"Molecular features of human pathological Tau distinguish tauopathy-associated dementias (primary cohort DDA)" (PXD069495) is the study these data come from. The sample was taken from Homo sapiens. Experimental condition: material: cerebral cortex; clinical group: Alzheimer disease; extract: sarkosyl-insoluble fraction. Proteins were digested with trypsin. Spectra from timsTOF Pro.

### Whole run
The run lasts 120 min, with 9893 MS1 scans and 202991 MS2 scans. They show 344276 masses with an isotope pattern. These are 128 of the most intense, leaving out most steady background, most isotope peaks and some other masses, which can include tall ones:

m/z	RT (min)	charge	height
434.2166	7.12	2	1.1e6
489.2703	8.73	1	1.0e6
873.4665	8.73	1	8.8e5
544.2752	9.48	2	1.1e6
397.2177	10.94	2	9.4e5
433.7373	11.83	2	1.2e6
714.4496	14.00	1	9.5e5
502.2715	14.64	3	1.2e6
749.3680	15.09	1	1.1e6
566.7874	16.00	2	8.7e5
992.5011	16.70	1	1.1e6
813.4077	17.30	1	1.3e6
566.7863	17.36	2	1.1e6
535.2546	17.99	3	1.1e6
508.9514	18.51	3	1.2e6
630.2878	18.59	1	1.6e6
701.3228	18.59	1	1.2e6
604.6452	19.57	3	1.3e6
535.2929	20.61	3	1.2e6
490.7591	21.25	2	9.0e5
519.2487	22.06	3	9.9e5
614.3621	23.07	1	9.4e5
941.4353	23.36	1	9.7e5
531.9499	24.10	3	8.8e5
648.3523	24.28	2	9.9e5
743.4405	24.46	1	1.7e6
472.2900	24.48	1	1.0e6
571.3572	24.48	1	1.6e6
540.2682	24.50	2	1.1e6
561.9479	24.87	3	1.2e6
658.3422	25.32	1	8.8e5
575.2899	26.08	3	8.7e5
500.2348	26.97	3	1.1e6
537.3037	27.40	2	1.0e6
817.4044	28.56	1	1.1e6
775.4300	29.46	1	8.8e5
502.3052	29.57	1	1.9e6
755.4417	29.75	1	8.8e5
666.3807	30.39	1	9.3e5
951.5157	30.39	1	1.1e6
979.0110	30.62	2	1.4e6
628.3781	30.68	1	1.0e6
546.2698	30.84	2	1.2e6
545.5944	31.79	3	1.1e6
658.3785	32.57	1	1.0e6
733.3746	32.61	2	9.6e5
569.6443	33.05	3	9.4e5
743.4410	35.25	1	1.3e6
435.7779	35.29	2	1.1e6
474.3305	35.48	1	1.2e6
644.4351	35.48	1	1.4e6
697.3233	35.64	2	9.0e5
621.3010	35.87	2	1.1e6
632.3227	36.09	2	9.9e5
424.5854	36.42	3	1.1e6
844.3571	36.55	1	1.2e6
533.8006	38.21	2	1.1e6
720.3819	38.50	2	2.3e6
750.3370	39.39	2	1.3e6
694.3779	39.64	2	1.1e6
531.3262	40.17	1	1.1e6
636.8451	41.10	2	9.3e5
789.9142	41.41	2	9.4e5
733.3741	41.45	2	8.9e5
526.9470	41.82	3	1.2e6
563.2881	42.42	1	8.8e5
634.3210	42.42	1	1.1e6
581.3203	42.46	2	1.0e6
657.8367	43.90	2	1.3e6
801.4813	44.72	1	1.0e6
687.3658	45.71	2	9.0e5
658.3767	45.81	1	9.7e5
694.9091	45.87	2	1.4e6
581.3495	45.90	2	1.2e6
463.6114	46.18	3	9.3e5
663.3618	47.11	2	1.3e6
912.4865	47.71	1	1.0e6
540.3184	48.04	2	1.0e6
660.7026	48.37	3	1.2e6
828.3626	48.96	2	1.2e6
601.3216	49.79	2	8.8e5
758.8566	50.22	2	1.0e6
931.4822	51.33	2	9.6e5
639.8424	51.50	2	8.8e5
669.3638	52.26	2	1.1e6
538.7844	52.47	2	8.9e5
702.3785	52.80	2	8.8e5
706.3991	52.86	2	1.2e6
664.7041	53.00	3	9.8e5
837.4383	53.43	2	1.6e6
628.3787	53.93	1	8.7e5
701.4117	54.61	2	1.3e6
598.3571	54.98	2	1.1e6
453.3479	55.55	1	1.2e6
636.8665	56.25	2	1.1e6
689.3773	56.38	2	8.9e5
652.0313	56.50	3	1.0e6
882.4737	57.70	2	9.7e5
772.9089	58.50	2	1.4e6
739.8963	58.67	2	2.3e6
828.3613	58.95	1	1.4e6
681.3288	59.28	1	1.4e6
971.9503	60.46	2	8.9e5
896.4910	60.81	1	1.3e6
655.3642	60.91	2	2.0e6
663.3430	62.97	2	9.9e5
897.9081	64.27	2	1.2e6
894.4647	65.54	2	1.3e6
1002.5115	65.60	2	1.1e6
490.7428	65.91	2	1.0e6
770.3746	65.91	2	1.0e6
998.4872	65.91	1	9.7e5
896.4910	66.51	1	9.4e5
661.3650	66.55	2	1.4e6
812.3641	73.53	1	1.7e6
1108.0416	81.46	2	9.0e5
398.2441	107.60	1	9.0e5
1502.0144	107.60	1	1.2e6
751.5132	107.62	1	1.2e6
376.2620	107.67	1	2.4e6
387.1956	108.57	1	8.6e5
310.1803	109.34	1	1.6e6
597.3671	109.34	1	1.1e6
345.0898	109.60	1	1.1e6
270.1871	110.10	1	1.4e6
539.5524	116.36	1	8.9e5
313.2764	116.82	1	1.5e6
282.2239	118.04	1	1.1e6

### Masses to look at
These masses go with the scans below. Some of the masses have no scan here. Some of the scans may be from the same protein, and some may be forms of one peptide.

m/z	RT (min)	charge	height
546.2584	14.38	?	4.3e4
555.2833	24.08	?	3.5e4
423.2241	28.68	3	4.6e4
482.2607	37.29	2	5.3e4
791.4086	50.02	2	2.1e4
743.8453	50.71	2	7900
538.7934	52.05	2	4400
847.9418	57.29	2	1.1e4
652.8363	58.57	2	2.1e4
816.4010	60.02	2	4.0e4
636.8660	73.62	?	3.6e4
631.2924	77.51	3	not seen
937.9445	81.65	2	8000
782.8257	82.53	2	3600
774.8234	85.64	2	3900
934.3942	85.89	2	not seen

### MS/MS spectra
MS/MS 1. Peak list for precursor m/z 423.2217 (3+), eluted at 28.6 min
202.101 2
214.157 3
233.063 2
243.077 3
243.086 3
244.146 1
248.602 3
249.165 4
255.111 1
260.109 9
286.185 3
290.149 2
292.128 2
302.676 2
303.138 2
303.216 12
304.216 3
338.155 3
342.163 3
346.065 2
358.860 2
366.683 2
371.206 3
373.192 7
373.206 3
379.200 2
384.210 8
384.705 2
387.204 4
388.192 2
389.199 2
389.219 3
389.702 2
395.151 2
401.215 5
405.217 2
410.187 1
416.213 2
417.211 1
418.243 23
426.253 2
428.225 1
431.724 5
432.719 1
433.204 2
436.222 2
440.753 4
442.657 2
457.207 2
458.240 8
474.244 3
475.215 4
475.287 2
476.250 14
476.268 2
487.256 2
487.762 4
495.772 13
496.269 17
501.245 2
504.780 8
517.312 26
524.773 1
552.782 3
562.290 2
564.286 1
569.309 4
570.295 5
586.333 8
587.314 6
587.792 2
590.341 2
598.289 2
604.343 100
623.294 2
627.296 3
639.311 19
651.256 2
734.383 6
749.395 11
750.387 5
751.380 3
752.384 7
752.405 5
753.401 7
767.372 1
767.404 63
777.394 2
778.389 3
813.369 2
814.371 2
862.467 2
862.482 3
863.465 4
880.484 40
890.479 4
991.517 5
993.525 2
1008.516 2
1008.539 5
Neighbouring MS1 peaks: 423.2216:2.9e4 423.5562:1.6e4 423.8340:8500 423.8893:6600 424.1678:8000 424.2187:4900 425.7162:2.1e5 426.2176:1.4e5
Potential peptides:
- GAMQLYSVDRK - 99%
From: Clathrin heavy chain 1 (CLTC, Q00610) (or a close relative)
Assignments: 303.216 is y2, 418.243 is y3, 517.312 is y4, 604.343 is y5, 302.676 is y5++, 767.404 is y6, 384.210 is y6++, 880.484 is y7, 440.753 is y7++, 1008.539 is y8, 504.780 is y8++, 570.295 is y9++, 260.109 is b3, 501.245 is b5, 286.185 is y2-NH3, 401.215 is y3-NH3, 586.333 is y5-H2O, 587.314 is y5-NH3, 749.395 is y6-H2O, 750.387 is y6-NH3, 862.482 is y7-H2O, 863.465 is y7-NH3, 991.517 is y8-NH3, 495.772 is y8-H2O++, 496.269 is y8-NH3++, 417.211 is precursor-H2O+++, 371.206 is int. VDR, 373.192 is int. MQL, 405.217 is int. QLY, 458.240 is int. SVDR

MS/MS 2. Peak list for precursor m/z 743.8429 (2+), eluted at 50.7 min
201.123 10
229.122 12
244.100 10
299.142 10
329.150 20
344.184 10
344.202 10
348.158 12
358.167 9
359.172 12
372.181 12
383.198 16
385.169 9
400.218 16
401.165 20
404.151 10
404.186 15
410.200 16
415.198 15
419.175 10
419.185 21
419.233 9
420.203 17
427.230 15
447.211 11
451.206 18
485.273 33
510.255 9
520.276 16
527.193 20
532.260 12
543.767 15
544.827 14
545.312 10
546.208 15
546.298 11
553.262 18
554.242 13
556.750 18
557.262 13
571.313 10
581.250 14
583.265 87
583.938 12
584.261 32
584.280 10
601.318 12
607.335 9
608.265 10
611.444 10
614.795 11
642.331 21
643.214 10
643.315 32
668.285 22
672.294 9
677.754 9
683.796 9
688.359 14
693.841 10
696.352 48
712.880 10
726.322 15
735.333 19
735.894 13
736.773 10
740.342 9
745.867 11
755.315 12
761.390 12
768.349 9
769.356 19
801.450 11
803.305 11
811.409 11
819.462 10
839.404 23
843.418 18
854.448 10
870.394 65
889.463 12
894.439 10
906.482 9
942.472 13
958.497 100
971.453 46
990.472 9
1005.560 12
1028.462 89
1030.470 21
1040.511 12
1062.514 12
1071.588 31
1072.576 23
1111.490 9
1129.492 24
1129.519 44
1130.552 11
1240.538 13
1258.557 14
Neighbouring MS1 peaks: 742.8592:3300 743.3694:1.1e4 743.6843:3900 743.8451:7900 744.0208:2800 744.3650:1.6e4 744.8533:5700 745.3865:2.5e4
Potential peptides:
- DLETGTC(pam)IYMNR - 99%
From: Clathrin heavy chain 1 (CLTC, Q00610)
Assignments: 420.203 is y3, 583.265 is y4, 696.352 is y5, 870.394 is y6, 971.453 is y7, 1028.462 is y8, 1129.519 is y9, 1258.557 is y10, 229.122 is b2, 358.167 is b3, 1111.490 is y9-H2O, 556.750 is y9-NH3++, 1240.538 is y10-H2O, 201.123 is a2, 735.333 is precursor-NH3++, 344.184 is int. LET

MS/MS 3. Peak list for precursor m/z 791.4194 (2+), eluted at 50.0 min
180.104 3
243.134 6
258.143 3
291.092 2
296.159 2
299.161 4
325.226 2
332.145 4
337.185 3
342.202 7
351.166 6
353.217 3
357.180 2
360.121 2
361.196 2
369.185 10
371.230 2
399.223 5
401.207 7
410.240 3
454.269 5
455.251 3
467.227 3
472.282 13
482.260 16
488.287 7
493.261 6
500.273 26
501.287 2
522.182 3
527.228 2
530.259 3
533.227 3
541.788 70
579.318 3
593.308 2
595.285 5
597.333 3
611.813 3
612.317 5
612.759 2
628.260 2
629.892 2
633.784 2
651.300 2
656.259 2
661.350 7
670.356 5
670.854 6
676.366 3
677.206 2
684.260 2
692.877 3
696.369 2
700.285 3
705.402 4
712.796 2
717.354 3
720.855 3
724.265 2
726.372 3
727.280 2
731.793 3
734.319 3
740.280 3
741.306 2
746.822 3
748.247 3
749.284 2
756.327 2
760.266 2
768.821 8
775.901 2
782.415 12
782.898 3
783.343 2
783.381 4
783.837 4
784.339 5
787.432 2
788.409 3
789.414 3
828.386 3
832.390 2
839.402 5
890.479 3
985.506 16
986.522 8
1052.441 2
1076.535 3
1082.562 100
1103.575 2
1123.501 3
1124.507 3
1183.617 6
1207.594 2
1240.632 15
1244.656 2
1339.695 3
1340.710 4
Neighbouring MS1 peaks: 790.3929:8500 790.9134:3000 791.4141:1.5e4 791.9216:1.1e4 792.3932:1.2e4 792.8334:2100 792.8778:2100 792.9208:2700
Potential peptides:
- IEVGTPPTGNQPFPK - 90%
From: Clathrin heavy chain 1 (CLTC, Q00610)
Assignments: 488.287 is y4, 985.506 is y9, 493.261 is y9++, 1082.562 is y10, 541.788 is y10++, 1183.617 is y11, 1240.632 is y12, 1339.695 is y13, 670.356 is y13++, 243.134 is b2, 342.202 is b3, 399.223 is b4, 500.273 is b5, 597.333 is b6, 611.813 is y12-H2O++, 612.317 is y12-NH3++, 661.350 is y13-H2O++, 726.372 is y14-NH3++, 482.260 is b5-H2O, 579.318 is b6-H2O, 676.366 is b7-H2O, 1076.535 is b11-H2O, 371.230 is a4, 782.415 is precursor-H2O++, 782.898 is precursor-NH3++, 258.143 is int. VGT, 296.159 is int. TPP, 467.227 is int. PPTGN, 595.285 is int. PPTGNQ, 670.854 is y13++ M+1

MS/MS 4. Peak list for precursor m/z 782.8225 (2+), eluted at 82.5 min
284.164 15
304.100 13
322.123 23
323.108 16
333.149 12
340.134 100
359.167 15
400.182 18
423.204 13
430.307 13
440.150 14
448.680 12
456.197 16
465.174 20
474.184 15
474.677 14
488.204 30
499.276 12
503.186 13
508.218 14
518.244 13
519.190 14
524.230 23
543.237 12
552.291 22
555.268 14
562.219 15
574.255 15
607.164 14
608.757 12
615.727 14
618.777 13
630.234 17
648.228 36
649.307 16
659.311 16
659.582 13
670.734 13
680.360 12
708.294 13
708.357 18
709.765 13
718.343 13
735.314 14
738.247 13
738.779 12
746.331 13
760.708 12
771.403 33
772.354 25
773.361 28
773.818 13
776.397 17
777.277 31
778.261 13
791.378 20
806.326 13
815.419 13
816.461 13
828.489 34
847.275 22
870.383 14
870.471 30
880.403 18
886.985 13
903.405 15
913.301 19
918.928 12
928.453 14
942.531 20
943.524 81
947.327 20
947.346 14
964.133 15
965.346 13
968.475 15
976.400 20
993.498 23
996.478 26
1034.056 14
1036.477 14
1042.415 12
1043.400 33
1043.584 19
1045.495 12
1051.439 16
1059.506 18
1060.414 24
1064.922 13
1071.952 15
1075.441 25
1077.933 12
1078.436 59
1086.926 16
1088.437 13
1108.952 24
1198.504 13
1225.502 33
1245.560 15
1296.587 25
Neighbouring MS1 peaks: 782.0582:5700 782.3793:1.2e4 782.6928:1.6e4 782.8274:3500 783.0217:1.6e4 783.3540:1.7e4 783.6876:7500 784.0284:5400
Potential peptides:
- M(ox)EGNAEESTLFC(pam)F - 99%
From: Clathrin heavy chain 1 (CLTC, Q00610)
Assignments: 340.134 is y2, 519.190 is b5, 648.228 is b6, 777.277 is b7, 965.346 is b9, 1078.436 is b10, 1225.502 is b11, 322.123 is y2-H2O, 847.275 is b8-NH3, 947.346 is b9-H2O, 1060.414 is b10-H2O, 773.818 is precursor-H2O++

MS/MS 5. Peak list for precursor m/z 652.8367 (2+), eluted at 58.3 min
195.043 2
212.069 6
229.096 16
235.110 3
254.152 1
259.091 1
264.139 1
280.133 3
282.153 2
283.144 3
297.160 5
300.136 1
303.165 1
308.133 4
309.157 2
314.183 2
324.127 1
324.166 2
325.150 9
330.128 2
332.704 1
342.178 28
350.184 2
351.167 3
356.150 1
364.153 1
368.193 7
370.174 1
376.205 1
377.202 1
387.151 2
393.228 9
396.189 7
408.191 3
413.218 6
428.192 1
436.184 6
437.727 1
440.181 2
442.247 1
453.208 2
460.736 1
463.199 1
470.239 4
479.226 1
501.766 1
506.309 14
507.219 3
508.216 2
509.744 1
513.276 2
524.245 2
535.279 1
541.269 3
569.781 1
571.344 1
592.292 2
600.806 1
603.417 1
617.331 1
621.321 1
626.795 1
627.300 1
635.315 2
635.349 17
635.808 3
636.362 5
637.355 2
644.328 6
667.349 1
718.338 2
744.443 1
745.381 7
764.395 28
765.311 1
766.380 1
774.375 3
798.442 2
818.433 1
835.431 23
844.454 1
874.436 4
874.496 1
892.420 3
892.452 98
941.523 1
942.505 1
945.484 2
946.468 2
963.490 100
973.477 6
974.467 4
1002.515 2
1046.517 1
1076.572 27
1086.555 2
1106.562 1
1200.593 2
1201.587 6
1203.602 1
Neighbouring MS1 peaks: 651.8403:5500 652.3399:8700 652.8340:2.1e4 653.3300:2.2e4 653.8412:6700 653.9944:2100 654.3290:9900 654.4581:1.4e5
Potential peptides:
- NNLAGAEELFAR - 99%
From: Clathrin heavy chain 1 (CLTC, Q00610)
Assignments: 393.228 is y3, 506.309 is y4, 635.349 is y5, 764.395 is y6, 835.431 is y7, 892.452 is y8, 963.490 is y9, 1076.572 is y10, 229.096 is b2, 342.178 is b3, 413.218 is b4, 470.239 is b5, 541.269 is b6, 376.205 is y3-NH3, 617.331 is y5-H2O, 874.436 is y8-H2O, 437.727 is y8-H2O++, 945.484 is y9-H2O, 946.468 is y9-NH3, 212.069 is b2-NH3, 324.166 is b3-H2O, 325.150 is b3-NH3, 396.189 is b4-NH3, 453.208 is b5-NH3, 524.245 is b6-NH3, 314.183 is a3, 513.276 is a6, 644.328 is precursor-NH3++, 259.091 is int. EE, 330.128 is int. AEE, 387.151 is int. GAEE

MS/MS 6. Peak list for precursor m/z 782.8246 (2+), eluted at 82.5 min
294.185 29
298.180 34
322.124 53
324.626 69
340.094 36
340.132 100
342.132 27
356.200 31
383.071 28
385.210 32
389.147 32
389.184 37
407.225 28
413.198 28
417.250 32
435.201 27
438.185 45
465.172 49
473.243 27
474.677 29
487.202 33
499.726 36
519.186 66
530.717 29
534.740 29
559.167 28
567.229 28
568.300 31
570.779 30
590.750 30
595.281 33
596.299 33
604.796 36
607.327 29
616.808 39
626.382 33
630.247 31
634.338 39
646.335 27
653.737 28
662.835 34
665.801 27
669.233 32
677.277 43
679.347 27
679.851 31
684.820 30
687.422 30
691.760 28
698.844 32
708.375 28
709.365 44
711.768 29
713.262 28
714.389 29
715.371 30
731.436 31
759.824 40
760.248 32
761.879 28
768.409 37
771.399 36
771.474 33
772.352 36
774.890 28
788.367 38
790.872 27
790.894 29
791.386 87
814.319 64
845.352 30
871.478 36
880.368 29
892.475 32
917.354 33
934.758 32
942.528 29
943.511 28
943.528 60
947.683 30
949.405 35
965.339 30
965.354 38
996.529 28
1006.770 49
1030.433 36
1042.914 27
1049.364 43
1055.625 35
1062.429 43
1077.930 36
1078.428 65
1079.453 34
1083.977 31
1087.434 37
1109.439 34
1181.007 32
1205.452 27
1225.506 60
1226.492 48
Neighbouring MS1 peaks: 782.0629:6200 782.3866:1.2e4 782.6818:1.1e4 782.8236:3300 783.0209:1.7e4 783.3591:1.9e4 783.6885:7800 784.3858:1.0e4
Same precursor as scan 4 and at about the same time. Shared peaks include that scan's b5, b9, b10, b11 and y2.
Potential peptides:
- M(ox)EGNAEESTLFC(pam)F - 55%
From: Clathrin heavy chain 1 (CLTC, Q00610), if the peptide is right
Assignments: 340.132 is y2, 487.202 is y3, 788.367 is y6, 519.186 is b5, 965.354 is b9, 1078.428 is b10, 1225.506 is b11, 322.124 is y2-H2O, 760.248 is b7-NH3

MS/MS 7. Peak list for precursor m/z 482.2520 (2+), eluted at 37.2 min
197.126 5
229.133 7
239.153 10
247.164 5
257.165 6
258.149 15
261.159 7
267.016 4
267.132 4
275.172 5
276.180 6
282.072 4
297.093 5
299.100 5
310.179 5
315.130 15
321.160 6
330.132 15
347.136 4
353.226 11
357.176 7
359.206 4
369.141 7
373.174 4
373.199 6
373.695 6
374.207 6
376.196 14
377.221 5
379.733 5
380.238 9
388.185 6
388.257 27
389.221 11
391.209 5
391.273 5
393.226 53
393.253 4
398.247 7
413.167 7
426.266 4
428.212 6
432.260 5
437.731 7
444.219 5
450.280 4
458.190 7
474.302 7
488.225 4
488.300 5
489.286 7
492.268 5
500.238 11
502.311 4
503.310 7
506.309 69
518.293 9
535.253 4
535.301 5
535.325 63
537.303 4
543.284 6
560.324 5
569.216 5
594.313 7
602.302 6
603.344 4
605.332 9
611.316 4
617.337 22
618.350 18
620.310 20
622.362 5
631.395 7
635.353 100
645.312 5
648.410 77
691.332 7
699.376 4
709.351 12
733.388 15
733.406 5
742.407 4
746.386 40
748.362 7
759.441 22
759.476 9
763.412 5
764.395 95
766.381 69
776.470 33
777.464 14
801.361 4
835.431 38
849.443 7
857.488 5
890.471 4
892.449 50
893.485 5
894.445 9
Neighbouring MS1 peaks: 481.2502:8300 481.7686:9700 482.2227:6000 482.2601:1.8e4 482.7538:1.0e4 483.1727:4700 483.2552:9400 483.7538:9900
Against scan 5, this peptide measures about 341.17 Da lighter. Shared peaks include scan 5's y3, y4, y5, y6, y7 and y8.
Potential peptides:
- AGAEELFAR - 99%
From: Clathrin heavy chain 1 (CLTC, Q00610)
Assignments: 393.226 is y3, 506.309 is y4, 635.353 is y5, 764.395 is y6, 835.431 is y7, 892.449 is y8, 458.190 is b5, 229.133 is y2-NH3, 376.196 is y3-NH3, 488.300 is y4-H2O, 489.286 is y4-NH3, 617.337 is y5-H2O, 746.386 is y6-H2O, 373.695 is y6-H2O++, 437.731 is y8-H2O++, 330.132 is int. AEE

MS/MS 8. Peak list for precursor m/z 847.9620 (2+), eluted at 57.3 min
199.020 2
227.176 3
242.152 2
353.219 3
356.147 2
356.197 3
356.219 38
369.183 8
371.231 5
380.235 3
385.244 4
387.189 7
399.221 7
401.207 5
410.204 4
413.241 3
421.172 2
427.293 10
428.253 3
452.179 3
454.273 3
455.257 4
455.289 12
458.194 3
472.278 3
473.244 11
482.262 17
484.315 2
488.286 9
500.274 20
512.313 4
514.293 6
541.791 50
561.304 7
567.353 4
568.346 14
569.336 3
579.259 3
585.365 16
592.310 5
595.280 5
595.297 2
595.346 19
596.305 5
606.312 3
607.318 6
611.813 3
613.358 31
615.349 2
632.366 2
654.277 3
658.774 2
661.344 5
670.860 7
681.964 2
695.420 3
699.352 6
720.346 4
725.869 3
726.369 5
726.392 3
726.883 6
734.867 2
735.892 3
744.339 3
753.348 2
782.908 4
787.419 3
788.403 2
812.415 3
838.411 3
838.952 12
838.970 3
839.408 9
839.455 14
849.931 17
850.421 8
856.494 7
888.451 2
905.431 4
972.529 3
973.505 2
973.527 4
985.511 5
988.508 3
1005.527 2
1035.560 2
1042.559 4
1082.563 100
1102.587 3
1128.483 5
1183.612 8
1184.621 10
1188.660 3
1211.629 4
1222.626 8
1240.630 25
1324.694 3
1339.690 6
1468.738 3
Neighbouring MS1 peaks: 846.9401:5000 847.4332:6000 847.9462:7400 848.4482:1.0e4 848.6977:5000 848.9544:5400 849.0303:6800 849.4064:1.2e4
Relative to scan 3, this peptide measures about 113.09 Da heavier. Shared peaks include scan 3's y4, y9, y10, y10++, y11, y12 and y13. Moved by the same mass: scan 3's b2 to 356.219 (b3 here), b3 to 455.289 (b4 here), b4 to 512.313 (b5 here), b5 to 613.358 (b6 here).
Potential peptides:
- IIEVGTPPTGNQPFPK - 99%
From: Clathrin heavy chain 1 (CLTC, Q00610)
Assignments: 488.286 is y4, 787.419 is y7, 888.451 is y8, 985.511 is y9, 1082.563 is y10, 541.791 is y10++, 1183.612 is y11, 592.310 is y11++, 1240.630 is y12, 1339.690 is y13, 1468.738 is y14, 734.867 is y14++, 227.176 is b2, 356.219 is b3, 455.289 is b4, 512.313 is b5, 613.358 is b6, 1222.626 is y12-H2O, 611.813 is y12-H2O++, 661.344 is y13-H2O++, 725.869 is y14-H2O++, 726.369 is y14-NH3++, 782.908 is y15-NH3++, 595.346 is b6-H2O, 427.293 is a4, 484.315 is a5, 585.365 is a6, 838.952 is precursor-H2O++, 839.455 is precursor-NH3++, 387.189 is int. EVGT, 595.280 is int. PPTGNQ, 1184.621 is y11 M+1

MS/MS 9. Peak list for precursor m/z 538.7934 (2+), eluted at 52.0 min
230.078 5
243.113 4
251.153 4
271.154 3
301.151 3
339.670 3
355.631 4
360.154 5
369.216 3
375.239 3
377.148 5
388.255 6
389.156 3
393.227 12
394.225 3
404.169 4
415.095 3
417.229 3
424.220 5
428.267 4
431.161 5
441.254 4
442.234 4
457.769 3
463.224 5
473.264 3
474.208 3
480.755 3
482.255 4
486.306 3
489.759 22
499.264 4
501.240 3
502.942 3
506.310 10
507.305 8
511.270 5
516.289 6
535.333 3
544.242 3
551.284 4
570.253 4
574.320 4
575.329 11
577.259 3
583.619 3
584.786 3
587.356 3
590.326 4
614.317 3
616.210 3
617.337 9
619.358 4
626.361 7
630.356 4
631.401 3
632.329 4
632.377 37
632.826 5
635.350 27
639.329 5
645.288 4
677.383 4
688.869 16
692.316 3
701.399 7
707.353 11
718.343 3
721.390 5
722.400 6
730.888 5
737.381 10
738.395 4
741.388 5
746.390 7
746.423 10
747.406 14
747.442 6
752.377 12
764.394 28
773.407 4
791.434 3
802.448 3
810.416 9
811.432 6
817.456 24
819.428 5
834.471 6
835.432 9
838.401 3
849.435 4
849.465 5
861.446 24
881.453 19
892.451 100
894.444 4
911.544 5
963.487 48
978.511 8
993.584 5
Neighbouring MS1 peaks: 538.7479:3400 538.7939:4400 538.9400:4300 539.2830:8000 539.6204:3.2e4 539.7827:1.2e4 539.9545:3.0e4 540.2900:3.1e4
Against scan 7, the neutral mass is about 113.08 Da heavier. The peaks in common include scan 7's y3, y4, y5, y6, y7 and y8.
Potential peptides:
- LAGAEELFAR - 99%
From: Clathrin heavy chain 1 (CLTC, Q00610)
Assignments: 393.227 is y3, 506.310 is y4, 635.350 is y5, 764.394 is y6, 835.432 is y7, 892.451 is y8, 963.487 is y9, 482.255 is y9++, 442.234 is b5, 617.337 is y5-H2O, 746.390 is y6-H2O, 424.220 is b5-H2O

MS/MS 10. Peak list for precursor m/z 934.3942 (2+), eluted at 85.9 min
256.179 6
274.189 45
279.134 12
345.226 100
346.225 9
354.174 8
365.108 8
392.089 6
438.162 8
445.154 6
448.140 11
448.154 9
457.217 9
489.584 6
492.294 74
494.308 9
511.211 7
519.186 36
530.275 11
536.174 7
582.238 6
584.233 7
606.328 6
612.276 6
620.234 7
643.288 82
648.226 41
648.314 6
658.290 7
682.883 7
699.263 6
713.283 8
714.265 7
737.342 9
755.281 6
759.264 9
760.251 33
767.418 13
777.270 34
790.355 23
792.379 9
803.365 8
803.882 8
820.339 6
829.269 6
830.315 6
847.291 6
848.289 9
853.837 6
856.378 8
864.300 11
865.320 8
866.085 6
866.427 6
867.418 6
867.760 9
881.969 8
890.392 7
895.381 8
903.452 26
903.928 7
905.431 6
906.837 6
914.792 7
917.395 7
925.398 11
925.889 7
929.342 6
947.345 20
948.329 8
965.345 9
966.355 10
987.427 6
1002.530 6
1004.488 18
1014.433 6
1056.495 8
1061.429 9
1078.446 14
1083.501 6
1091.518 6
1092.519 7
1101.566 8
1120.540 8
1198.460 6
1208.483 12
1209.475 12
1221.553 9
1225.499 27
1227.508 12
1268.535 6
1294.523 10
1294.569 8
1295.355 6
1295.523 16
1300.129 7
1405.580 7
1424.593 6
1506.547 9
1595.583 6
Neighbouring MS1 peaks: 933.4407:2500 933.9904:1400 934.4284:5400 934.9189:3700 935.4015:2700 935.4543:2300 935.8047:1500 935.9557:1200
Compared with scan 4, the neutral mass is about 303.14 Da heavier. The peaks in common include scan 4's b5, b6, b7, b9, b10 and b11. Shifted by that mass: that scan's y2 to 643.288 (y5 here).
Potential peptides:
- M(ox)EGNAEESTLFC(triox)FAVR - 90%
From: Clathrin heavy chain 1 (CLTC, Q00610)
Assignments: 274.189 is y2, 345.226 is y3, 492.294 is y4, 643.288 is y5, 790.355 is y6, 903.452 is y7, 1004.488 is y8, 1091.518 is y9, 448.154 is b4, 519.186 is b5, 648.226 is b6, 777.270 is b7, 864.300 is b8, 965.345 is b9, 1078.446 is b10, 1225.499 is b11, 256.179 is y2-H2O, 584.233 is b6-CH4SO, 759.264 is b7-H2O, 760.251 is b7-NH3, 847.291 is b8-NH3, 947.345 is b9-H2O, 948.329 is b9-NH3, 1014.433 is b10-CH4SO, 1061.429 is b10-NH3, 1208.483 is b11-NH3, 1506.547 is b13-NH3, 620.234 is a6, 925.398 is precursor-H2O++, 925.889 is precursor-NH3++, 966.355 is b9 M+1, 1092.519 is y9 M+1

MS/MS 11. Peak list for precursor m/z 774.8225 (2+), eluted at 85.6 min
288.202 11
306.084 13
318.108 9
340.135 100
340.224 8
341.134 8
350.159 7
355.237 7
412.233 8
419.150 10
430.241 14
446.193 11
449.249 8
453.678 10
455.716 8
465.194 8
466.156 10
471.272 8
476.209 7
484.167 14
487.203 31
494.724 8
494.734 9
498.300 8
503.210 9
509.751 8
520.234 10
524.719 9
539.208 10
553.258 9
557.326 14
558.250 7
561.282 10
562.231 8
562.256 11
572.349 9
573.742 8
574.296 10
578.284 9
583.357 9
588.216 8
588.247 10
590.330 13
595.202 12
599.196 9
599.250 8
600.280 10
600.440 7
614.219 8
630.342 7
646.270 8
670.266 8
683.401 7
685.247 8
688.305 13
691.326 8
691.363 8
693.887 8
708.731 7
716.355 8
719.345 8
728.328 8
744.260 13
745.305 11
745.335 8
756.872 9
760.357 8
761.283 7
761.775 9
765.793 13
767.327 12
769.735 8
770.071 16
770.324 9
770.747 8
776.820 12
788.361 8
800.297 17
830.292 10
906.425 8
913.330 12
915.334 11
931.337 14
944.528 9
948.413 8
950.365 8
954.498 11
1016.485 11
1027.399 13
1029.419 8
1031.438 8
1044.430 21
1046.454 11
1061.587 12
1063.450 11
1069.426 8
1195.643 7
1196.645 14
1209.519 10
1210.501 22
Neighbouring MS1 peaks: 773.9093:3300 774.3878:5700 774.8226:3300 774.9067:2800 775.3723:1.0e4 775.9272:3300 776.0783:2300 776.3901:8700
Relative to scan 4, this peptide measures about 16.00 Da lighter. The peaks in common include scan 4's y2. Shifted by that mass: that scan's b7 to 761.283, b11 to 1209.519.
Potential peptides:
- MEGNAEESTLFC(pam)F - 99%
From: Clathrin heavy chain 1 (CLTC, Q00610)
Assignments: 340.135 is y2, 487.203 is y3, 600.280 is y4, 788.361 is y6, 1046.454 is y8, 318.108 is b3, 761.283 is b7, 1209.519 is b11, 614.219 is b6-H2O, 744.260 is b7-NH3, 830.292 is b8-H2O, 931.337 is b9-H2O, 1044.430 is b10-H2O

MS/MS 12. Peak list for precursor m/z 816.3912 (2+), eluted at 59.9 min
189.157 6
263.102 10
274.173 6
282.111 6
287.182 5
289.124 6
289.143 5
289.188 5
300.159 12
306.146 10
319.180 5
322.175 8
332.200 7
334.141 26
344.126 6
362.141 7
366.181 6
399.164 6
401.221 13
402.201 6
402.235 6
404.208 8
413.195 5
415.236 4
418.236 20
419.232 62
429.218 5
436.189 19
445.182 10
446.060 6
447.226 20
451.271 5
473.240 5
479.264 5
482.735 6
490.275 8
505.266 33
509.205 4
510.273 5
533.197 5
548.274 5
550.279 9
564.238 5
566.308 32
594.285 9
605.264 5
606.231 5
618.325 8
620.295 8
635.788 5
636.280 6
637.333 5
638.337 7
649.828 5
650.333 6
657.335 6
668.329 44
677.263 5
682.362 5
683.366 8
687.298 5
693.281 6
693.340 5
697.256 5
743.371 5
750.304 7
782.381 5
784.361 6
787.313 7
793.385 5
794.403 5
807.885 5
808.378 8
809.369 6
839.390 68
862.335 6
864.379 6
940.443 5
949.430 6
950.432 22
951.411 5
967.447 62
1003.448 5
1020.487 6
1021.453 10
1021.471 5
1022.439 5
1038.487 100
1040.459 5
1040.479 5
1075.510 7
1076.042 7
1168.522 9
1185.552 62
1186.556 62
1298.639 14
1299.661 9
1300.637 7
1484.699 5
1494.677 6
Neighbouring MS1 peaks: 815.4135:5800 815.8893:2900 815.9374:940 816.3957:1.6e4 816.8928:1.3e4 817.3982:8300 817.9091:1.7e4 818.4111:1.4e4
Potential peptides:
- FN(deam)ALFAQGNYSEAAK - 99%
From: Clathrin heavy chain 1 (CLTC, Q00610)
Assignments: 289.188 is y3, 418.236 is y4, 505.266 is y5, 668.329 is y6, 782.381 is y7, 839.390 is y8, 967.447 is y9, 1038.487 is y10, 1185.552 is y11, 1298.639 is y12, 649.828 is y12++, 1484.699 is y14, 263.102 is b2, 334.141 is b3, 447.226 is b4, 594.285 is b5, 793.385 is b7, 949.430 is y9-H2O, 950.432 is y9-NH3, 1020.487 is y10-H2O, 1021.453 is y10-NH3, 1168.522 is y11-NH3, 429.218 is b4-H2O, 306.146 is a3, 419.232 is a4, 807.885 is precursor-NH3++, 332.200 is int. ALF, 650.333 is y12++ M+1, 1186.556 is y11 M+1

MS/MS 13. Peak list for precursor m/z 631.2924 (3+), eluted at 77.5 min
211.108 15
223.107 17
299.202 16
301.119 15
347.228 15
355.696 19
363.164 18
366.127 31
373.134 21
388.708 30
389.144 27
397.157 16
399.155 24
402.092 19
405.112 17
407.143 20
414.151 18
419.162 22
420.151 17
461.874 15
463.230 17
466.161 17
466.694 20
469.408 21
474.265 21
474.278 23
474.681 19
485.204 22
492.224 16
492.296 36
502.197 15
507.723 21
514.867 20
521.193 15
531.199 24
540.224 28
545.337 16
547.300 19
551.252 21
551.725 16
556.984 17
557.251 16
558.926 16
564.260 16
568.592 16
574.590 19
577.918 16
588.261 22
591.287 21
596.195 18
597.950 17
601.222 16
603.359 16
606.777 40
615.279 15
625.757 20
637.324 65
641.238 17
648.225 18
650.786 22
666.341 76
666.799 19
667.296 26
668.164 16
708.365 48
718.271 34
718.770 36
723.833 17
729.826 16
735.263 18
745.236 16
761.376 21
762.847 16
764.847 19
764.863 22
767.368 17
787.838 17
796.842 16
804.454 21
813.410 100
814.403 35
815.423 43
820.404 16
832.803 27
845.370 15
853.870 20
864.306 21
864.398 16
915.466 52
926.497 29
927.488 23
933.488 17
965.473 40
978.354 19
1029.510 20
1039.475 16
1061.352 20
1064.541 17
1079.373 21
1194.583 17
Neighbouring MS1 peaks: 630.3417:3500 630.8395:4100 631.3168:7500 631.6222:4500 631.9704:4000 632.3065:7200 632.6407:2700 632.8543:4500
Potential peptides:
- M(ox)EGNAEESTLFC(pam)FAVR with an M+1 precursor - 90%
From: Clathrin heavy chain 1 (CLTC, Q00610)
Assignments: 492.296 is y4, 666.341 is y5, 813.410 is y6, 926.497 is y7, 864.306 is b8

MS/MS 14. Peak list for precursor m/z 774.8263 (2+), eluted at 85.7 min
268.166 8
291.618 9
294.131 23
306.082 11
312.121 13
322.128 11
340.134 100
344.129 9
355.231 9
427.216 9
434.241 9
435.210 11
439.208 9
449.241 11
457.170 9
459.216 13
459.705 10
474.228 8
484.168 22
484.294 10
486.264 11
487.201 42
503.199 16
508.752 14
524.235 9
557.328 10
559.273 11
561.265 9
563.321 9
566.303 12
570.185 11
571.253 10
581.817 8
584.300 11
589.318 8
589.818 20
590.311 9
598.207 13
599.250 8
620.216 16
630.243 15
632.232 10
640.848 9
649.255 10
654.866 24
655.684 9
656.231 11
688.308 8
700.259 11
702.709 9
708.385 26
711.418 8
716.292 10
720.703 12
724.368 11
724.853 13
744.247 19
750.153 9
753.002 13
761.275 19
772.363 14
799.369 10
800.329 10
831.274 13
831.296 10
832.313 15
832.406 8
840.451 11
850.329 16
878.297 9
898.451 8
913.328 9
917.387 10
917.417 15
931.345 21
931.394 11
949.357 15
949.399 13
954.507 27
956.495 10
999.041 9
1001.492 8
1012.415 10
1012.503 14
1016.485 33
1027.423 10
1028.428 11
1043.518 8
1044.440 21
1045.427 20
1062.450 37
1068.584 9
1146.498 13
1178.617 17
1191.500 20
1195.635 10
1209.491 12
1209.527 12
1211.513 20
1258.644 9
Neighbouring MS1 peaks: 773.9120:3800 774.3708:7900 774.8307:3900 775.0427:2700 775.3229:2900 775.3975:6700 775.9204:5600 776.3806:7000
The same precursor as scan 11 and at about the same time. Recurring here: scan 11's b7, b11, y2 and y3.
Potential peptides:
- MEGNAEESTLFC(pam)F - 99%
From: Clathrin heavy chain 1 (CLTC, Q00610)
Assignments: 340.134 is y2, 487.201 is y3, 917.417 is y7, 503.199 is b5, 632.232 is b6, 761.275 is b7, 949.357 is b9, 1062.450 is b10, 1209.527 is b11, 1028.428 is y8-H2O, 744.247 is b7-NH3, 831.274 is b8-NH3, 931.345 is b9-H2O, 1044.440 is b10-H2O, 1045.427 is b10-NH3, 1191.500 is b11-H2O, 435.210 is int. LFC(pam), 449.241 is int. STLF

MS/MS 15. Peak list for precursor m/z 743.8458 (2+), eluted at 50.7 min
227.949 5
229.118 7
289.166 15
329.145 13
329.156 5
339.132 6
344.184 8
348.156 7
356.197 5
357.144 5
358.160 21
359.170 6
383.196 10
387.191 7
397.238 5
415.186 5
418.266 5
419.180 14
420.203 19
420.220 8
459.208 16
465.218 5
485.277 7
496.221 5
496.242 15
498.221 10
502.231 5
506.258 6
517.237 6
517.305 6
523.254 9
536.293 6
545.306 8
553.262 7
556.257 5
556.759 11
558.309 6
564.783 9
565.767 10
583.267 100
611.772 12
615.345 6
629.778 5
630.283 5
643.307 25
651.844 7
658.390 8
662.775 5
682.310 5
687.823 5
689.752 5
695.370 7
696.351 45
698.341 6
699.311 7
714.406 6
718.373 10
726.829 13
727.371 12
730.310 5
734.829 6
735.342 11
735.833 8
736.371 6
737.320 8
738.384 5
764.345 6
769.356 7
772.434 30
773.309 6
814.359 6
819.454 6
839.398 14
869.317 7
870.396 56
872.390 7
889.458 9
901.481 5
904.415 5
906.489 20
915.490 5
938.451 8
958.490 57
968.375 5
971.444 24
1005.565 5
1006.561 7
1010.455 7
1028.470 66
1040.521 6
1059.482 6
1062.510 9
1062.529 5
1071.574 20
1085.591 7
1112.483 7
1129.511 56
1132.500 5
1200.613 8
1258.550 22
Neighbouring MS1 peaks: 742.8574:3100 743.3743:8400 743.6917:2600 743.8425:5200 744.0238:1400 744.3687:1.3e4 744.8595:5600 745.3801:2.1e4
Same precursor as scan 2 and at about the same time. Shared peaks include scan 2's y3, y4, y5, y6, y7, y8, y9 and y10.
Potential peptides:
- DLETGTC(pam)IYMNR - 99%
From: Clathrin heavy chain 1 (CLTC, Q00610)
Assignments: 289.166 is y2, 420.203 is y3, 583.267 is y4, 696.351 is y5, 870.396 is y6, 971.444 is y7, 1028.470 is y8, 1129.511 is y9, 1258.550 is y10, 629.778 is y10++, 229.118 is b2, 358.160 is b3, 459.208 is b4, 904.415 is b8, 1010.455 is y8-H2O, 1112.483 is y9-NH3, 556.257 is y9-H2O++, 498.221 is b5-H2O, 773.309 is b7-H2O, 734.829 is precursor-H2O++, 344.184 is int. LET, 630.283 is y10++ M+1

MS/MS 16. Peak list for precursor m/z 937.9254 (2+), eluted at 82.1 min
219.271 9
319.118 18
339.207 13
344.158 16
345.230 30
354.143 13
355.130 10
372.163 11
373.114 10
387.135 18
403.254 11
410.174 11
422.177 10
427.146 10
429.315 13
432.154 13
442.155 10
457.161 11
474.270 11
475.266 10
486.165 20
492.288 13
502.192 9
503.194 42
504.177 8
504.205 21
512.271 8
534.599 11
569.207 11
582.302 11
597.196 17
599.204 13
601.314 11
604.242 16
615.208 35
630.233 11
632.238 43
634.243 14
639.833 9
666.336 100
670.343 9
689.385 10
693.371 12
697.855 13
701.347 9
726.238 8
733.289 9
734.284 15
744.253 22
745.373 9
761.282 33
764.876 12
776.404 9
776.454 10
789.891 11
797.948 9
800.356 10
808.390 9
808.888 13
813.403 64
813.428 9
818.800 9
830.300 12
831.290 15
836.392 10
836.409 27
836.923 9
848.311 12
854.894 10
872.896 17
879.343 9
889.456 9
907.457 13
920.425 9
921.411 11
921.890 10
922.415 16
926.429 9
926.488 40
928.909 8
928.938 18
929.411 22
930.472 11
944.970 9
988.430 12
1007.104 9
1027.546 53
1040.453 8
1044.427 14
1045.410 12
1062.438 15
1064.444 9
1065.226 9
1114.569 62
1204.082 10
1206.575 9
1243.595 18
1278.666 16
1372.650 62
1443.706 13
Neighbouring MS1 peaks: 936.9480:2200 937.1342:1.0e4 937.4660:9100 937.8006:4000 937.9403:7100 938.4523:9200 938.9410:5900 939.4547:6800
Relative to scan 14, this peptide measures about 326.20 Da heavier. Shared peaks include scan 14's b5, b6, b7 and b10. Shifted by that mass: scan 14's y2 to 666.336 (y5 here), y3 to 813.403 (y6 here), y7 to 1243.595 (y10 here).
Potential peptides:
- MEGNAEESTLFC(pam)FAVR - 99%
From: Clathrin heavy chain 1 (CLTC, Q00610)
Assignments: 345.230 is y3, 492.288 is y4, 666.336 is y5, 813.403 is y6, 926.488 is y7, 1027.546 is y8, 1114.569 is y9, 1243.595 is y10, 1372.650 is y11, 1443.706 is y12, 432.154 is b4, 503.194 is b5, 632.238 is b6, 761.282 is b7, 848.311 is b8, 1062.438 is b10, 475.266 is y4-NH3, 486.165 is b5-NH3, 615.208 is b6-NH3, 744.253 is b7-NH3, 830.300 is b8-H2O, 831.290 is b8-NH3, 1044.427 is b10-H2O, 1045.410 is b10-NH3, 604.242 is a6, 928.909 is precursor-H2O++, 929.411 is precursor-NH3++

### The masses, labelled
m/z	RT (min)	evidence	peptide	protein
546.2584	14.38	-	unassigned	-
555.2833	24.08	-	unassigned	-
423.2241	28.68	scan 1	GAMQLYSVDRK	CLTC (or a close relative)
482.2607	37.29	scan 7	AGAEELFAR	CLTC
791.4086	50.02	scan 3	IEVGTPPTGNQPFPK	CLTC
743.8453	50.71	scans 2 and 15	DLETGTC(pam)IYMNR	CLTC
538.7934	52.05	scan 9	LAGAEELFAR	CLTC
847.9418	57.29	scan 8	IIEVGTPPTGNQPFPK	CLTC
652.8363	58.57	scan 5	NNLAGAEELFAR	CLTC
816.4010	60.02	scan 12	FN(deam)ALFAQGNYSEAAK	CLTC
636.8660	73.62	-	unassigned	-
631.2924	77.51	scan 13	M(ox)EGNAEESTLFC(pam)FAVR with an M+1 precursor	CLTC
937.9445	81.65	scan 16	MEGNAEESTLFC(pam)FAVR	CLTC
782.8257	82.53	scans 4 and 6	M(ox)EGNAEESTLFC(pam)F	CLTC
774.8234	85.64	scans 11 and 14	MEGNAEESTLFC(pam)F	CLTC
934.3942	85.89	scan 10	M(ox)EGNAEESTLFC(triox)FAVR	CLTC

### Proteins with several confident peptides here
- Scans 1, 2, 3, 4, 5, 7, 8, 9, 10, 11, 12, 13, 14, 15 and 16: 10 peptides of Clathrin heavy chain 1 (CLTC, Q00610). These scans cover residues 179-189, 206-221, 230-245, 286-297, 355-366 and 368-382 of its 1675 residues. 1 of the peptides could also come from a close relative. Scan 6 may belong here too.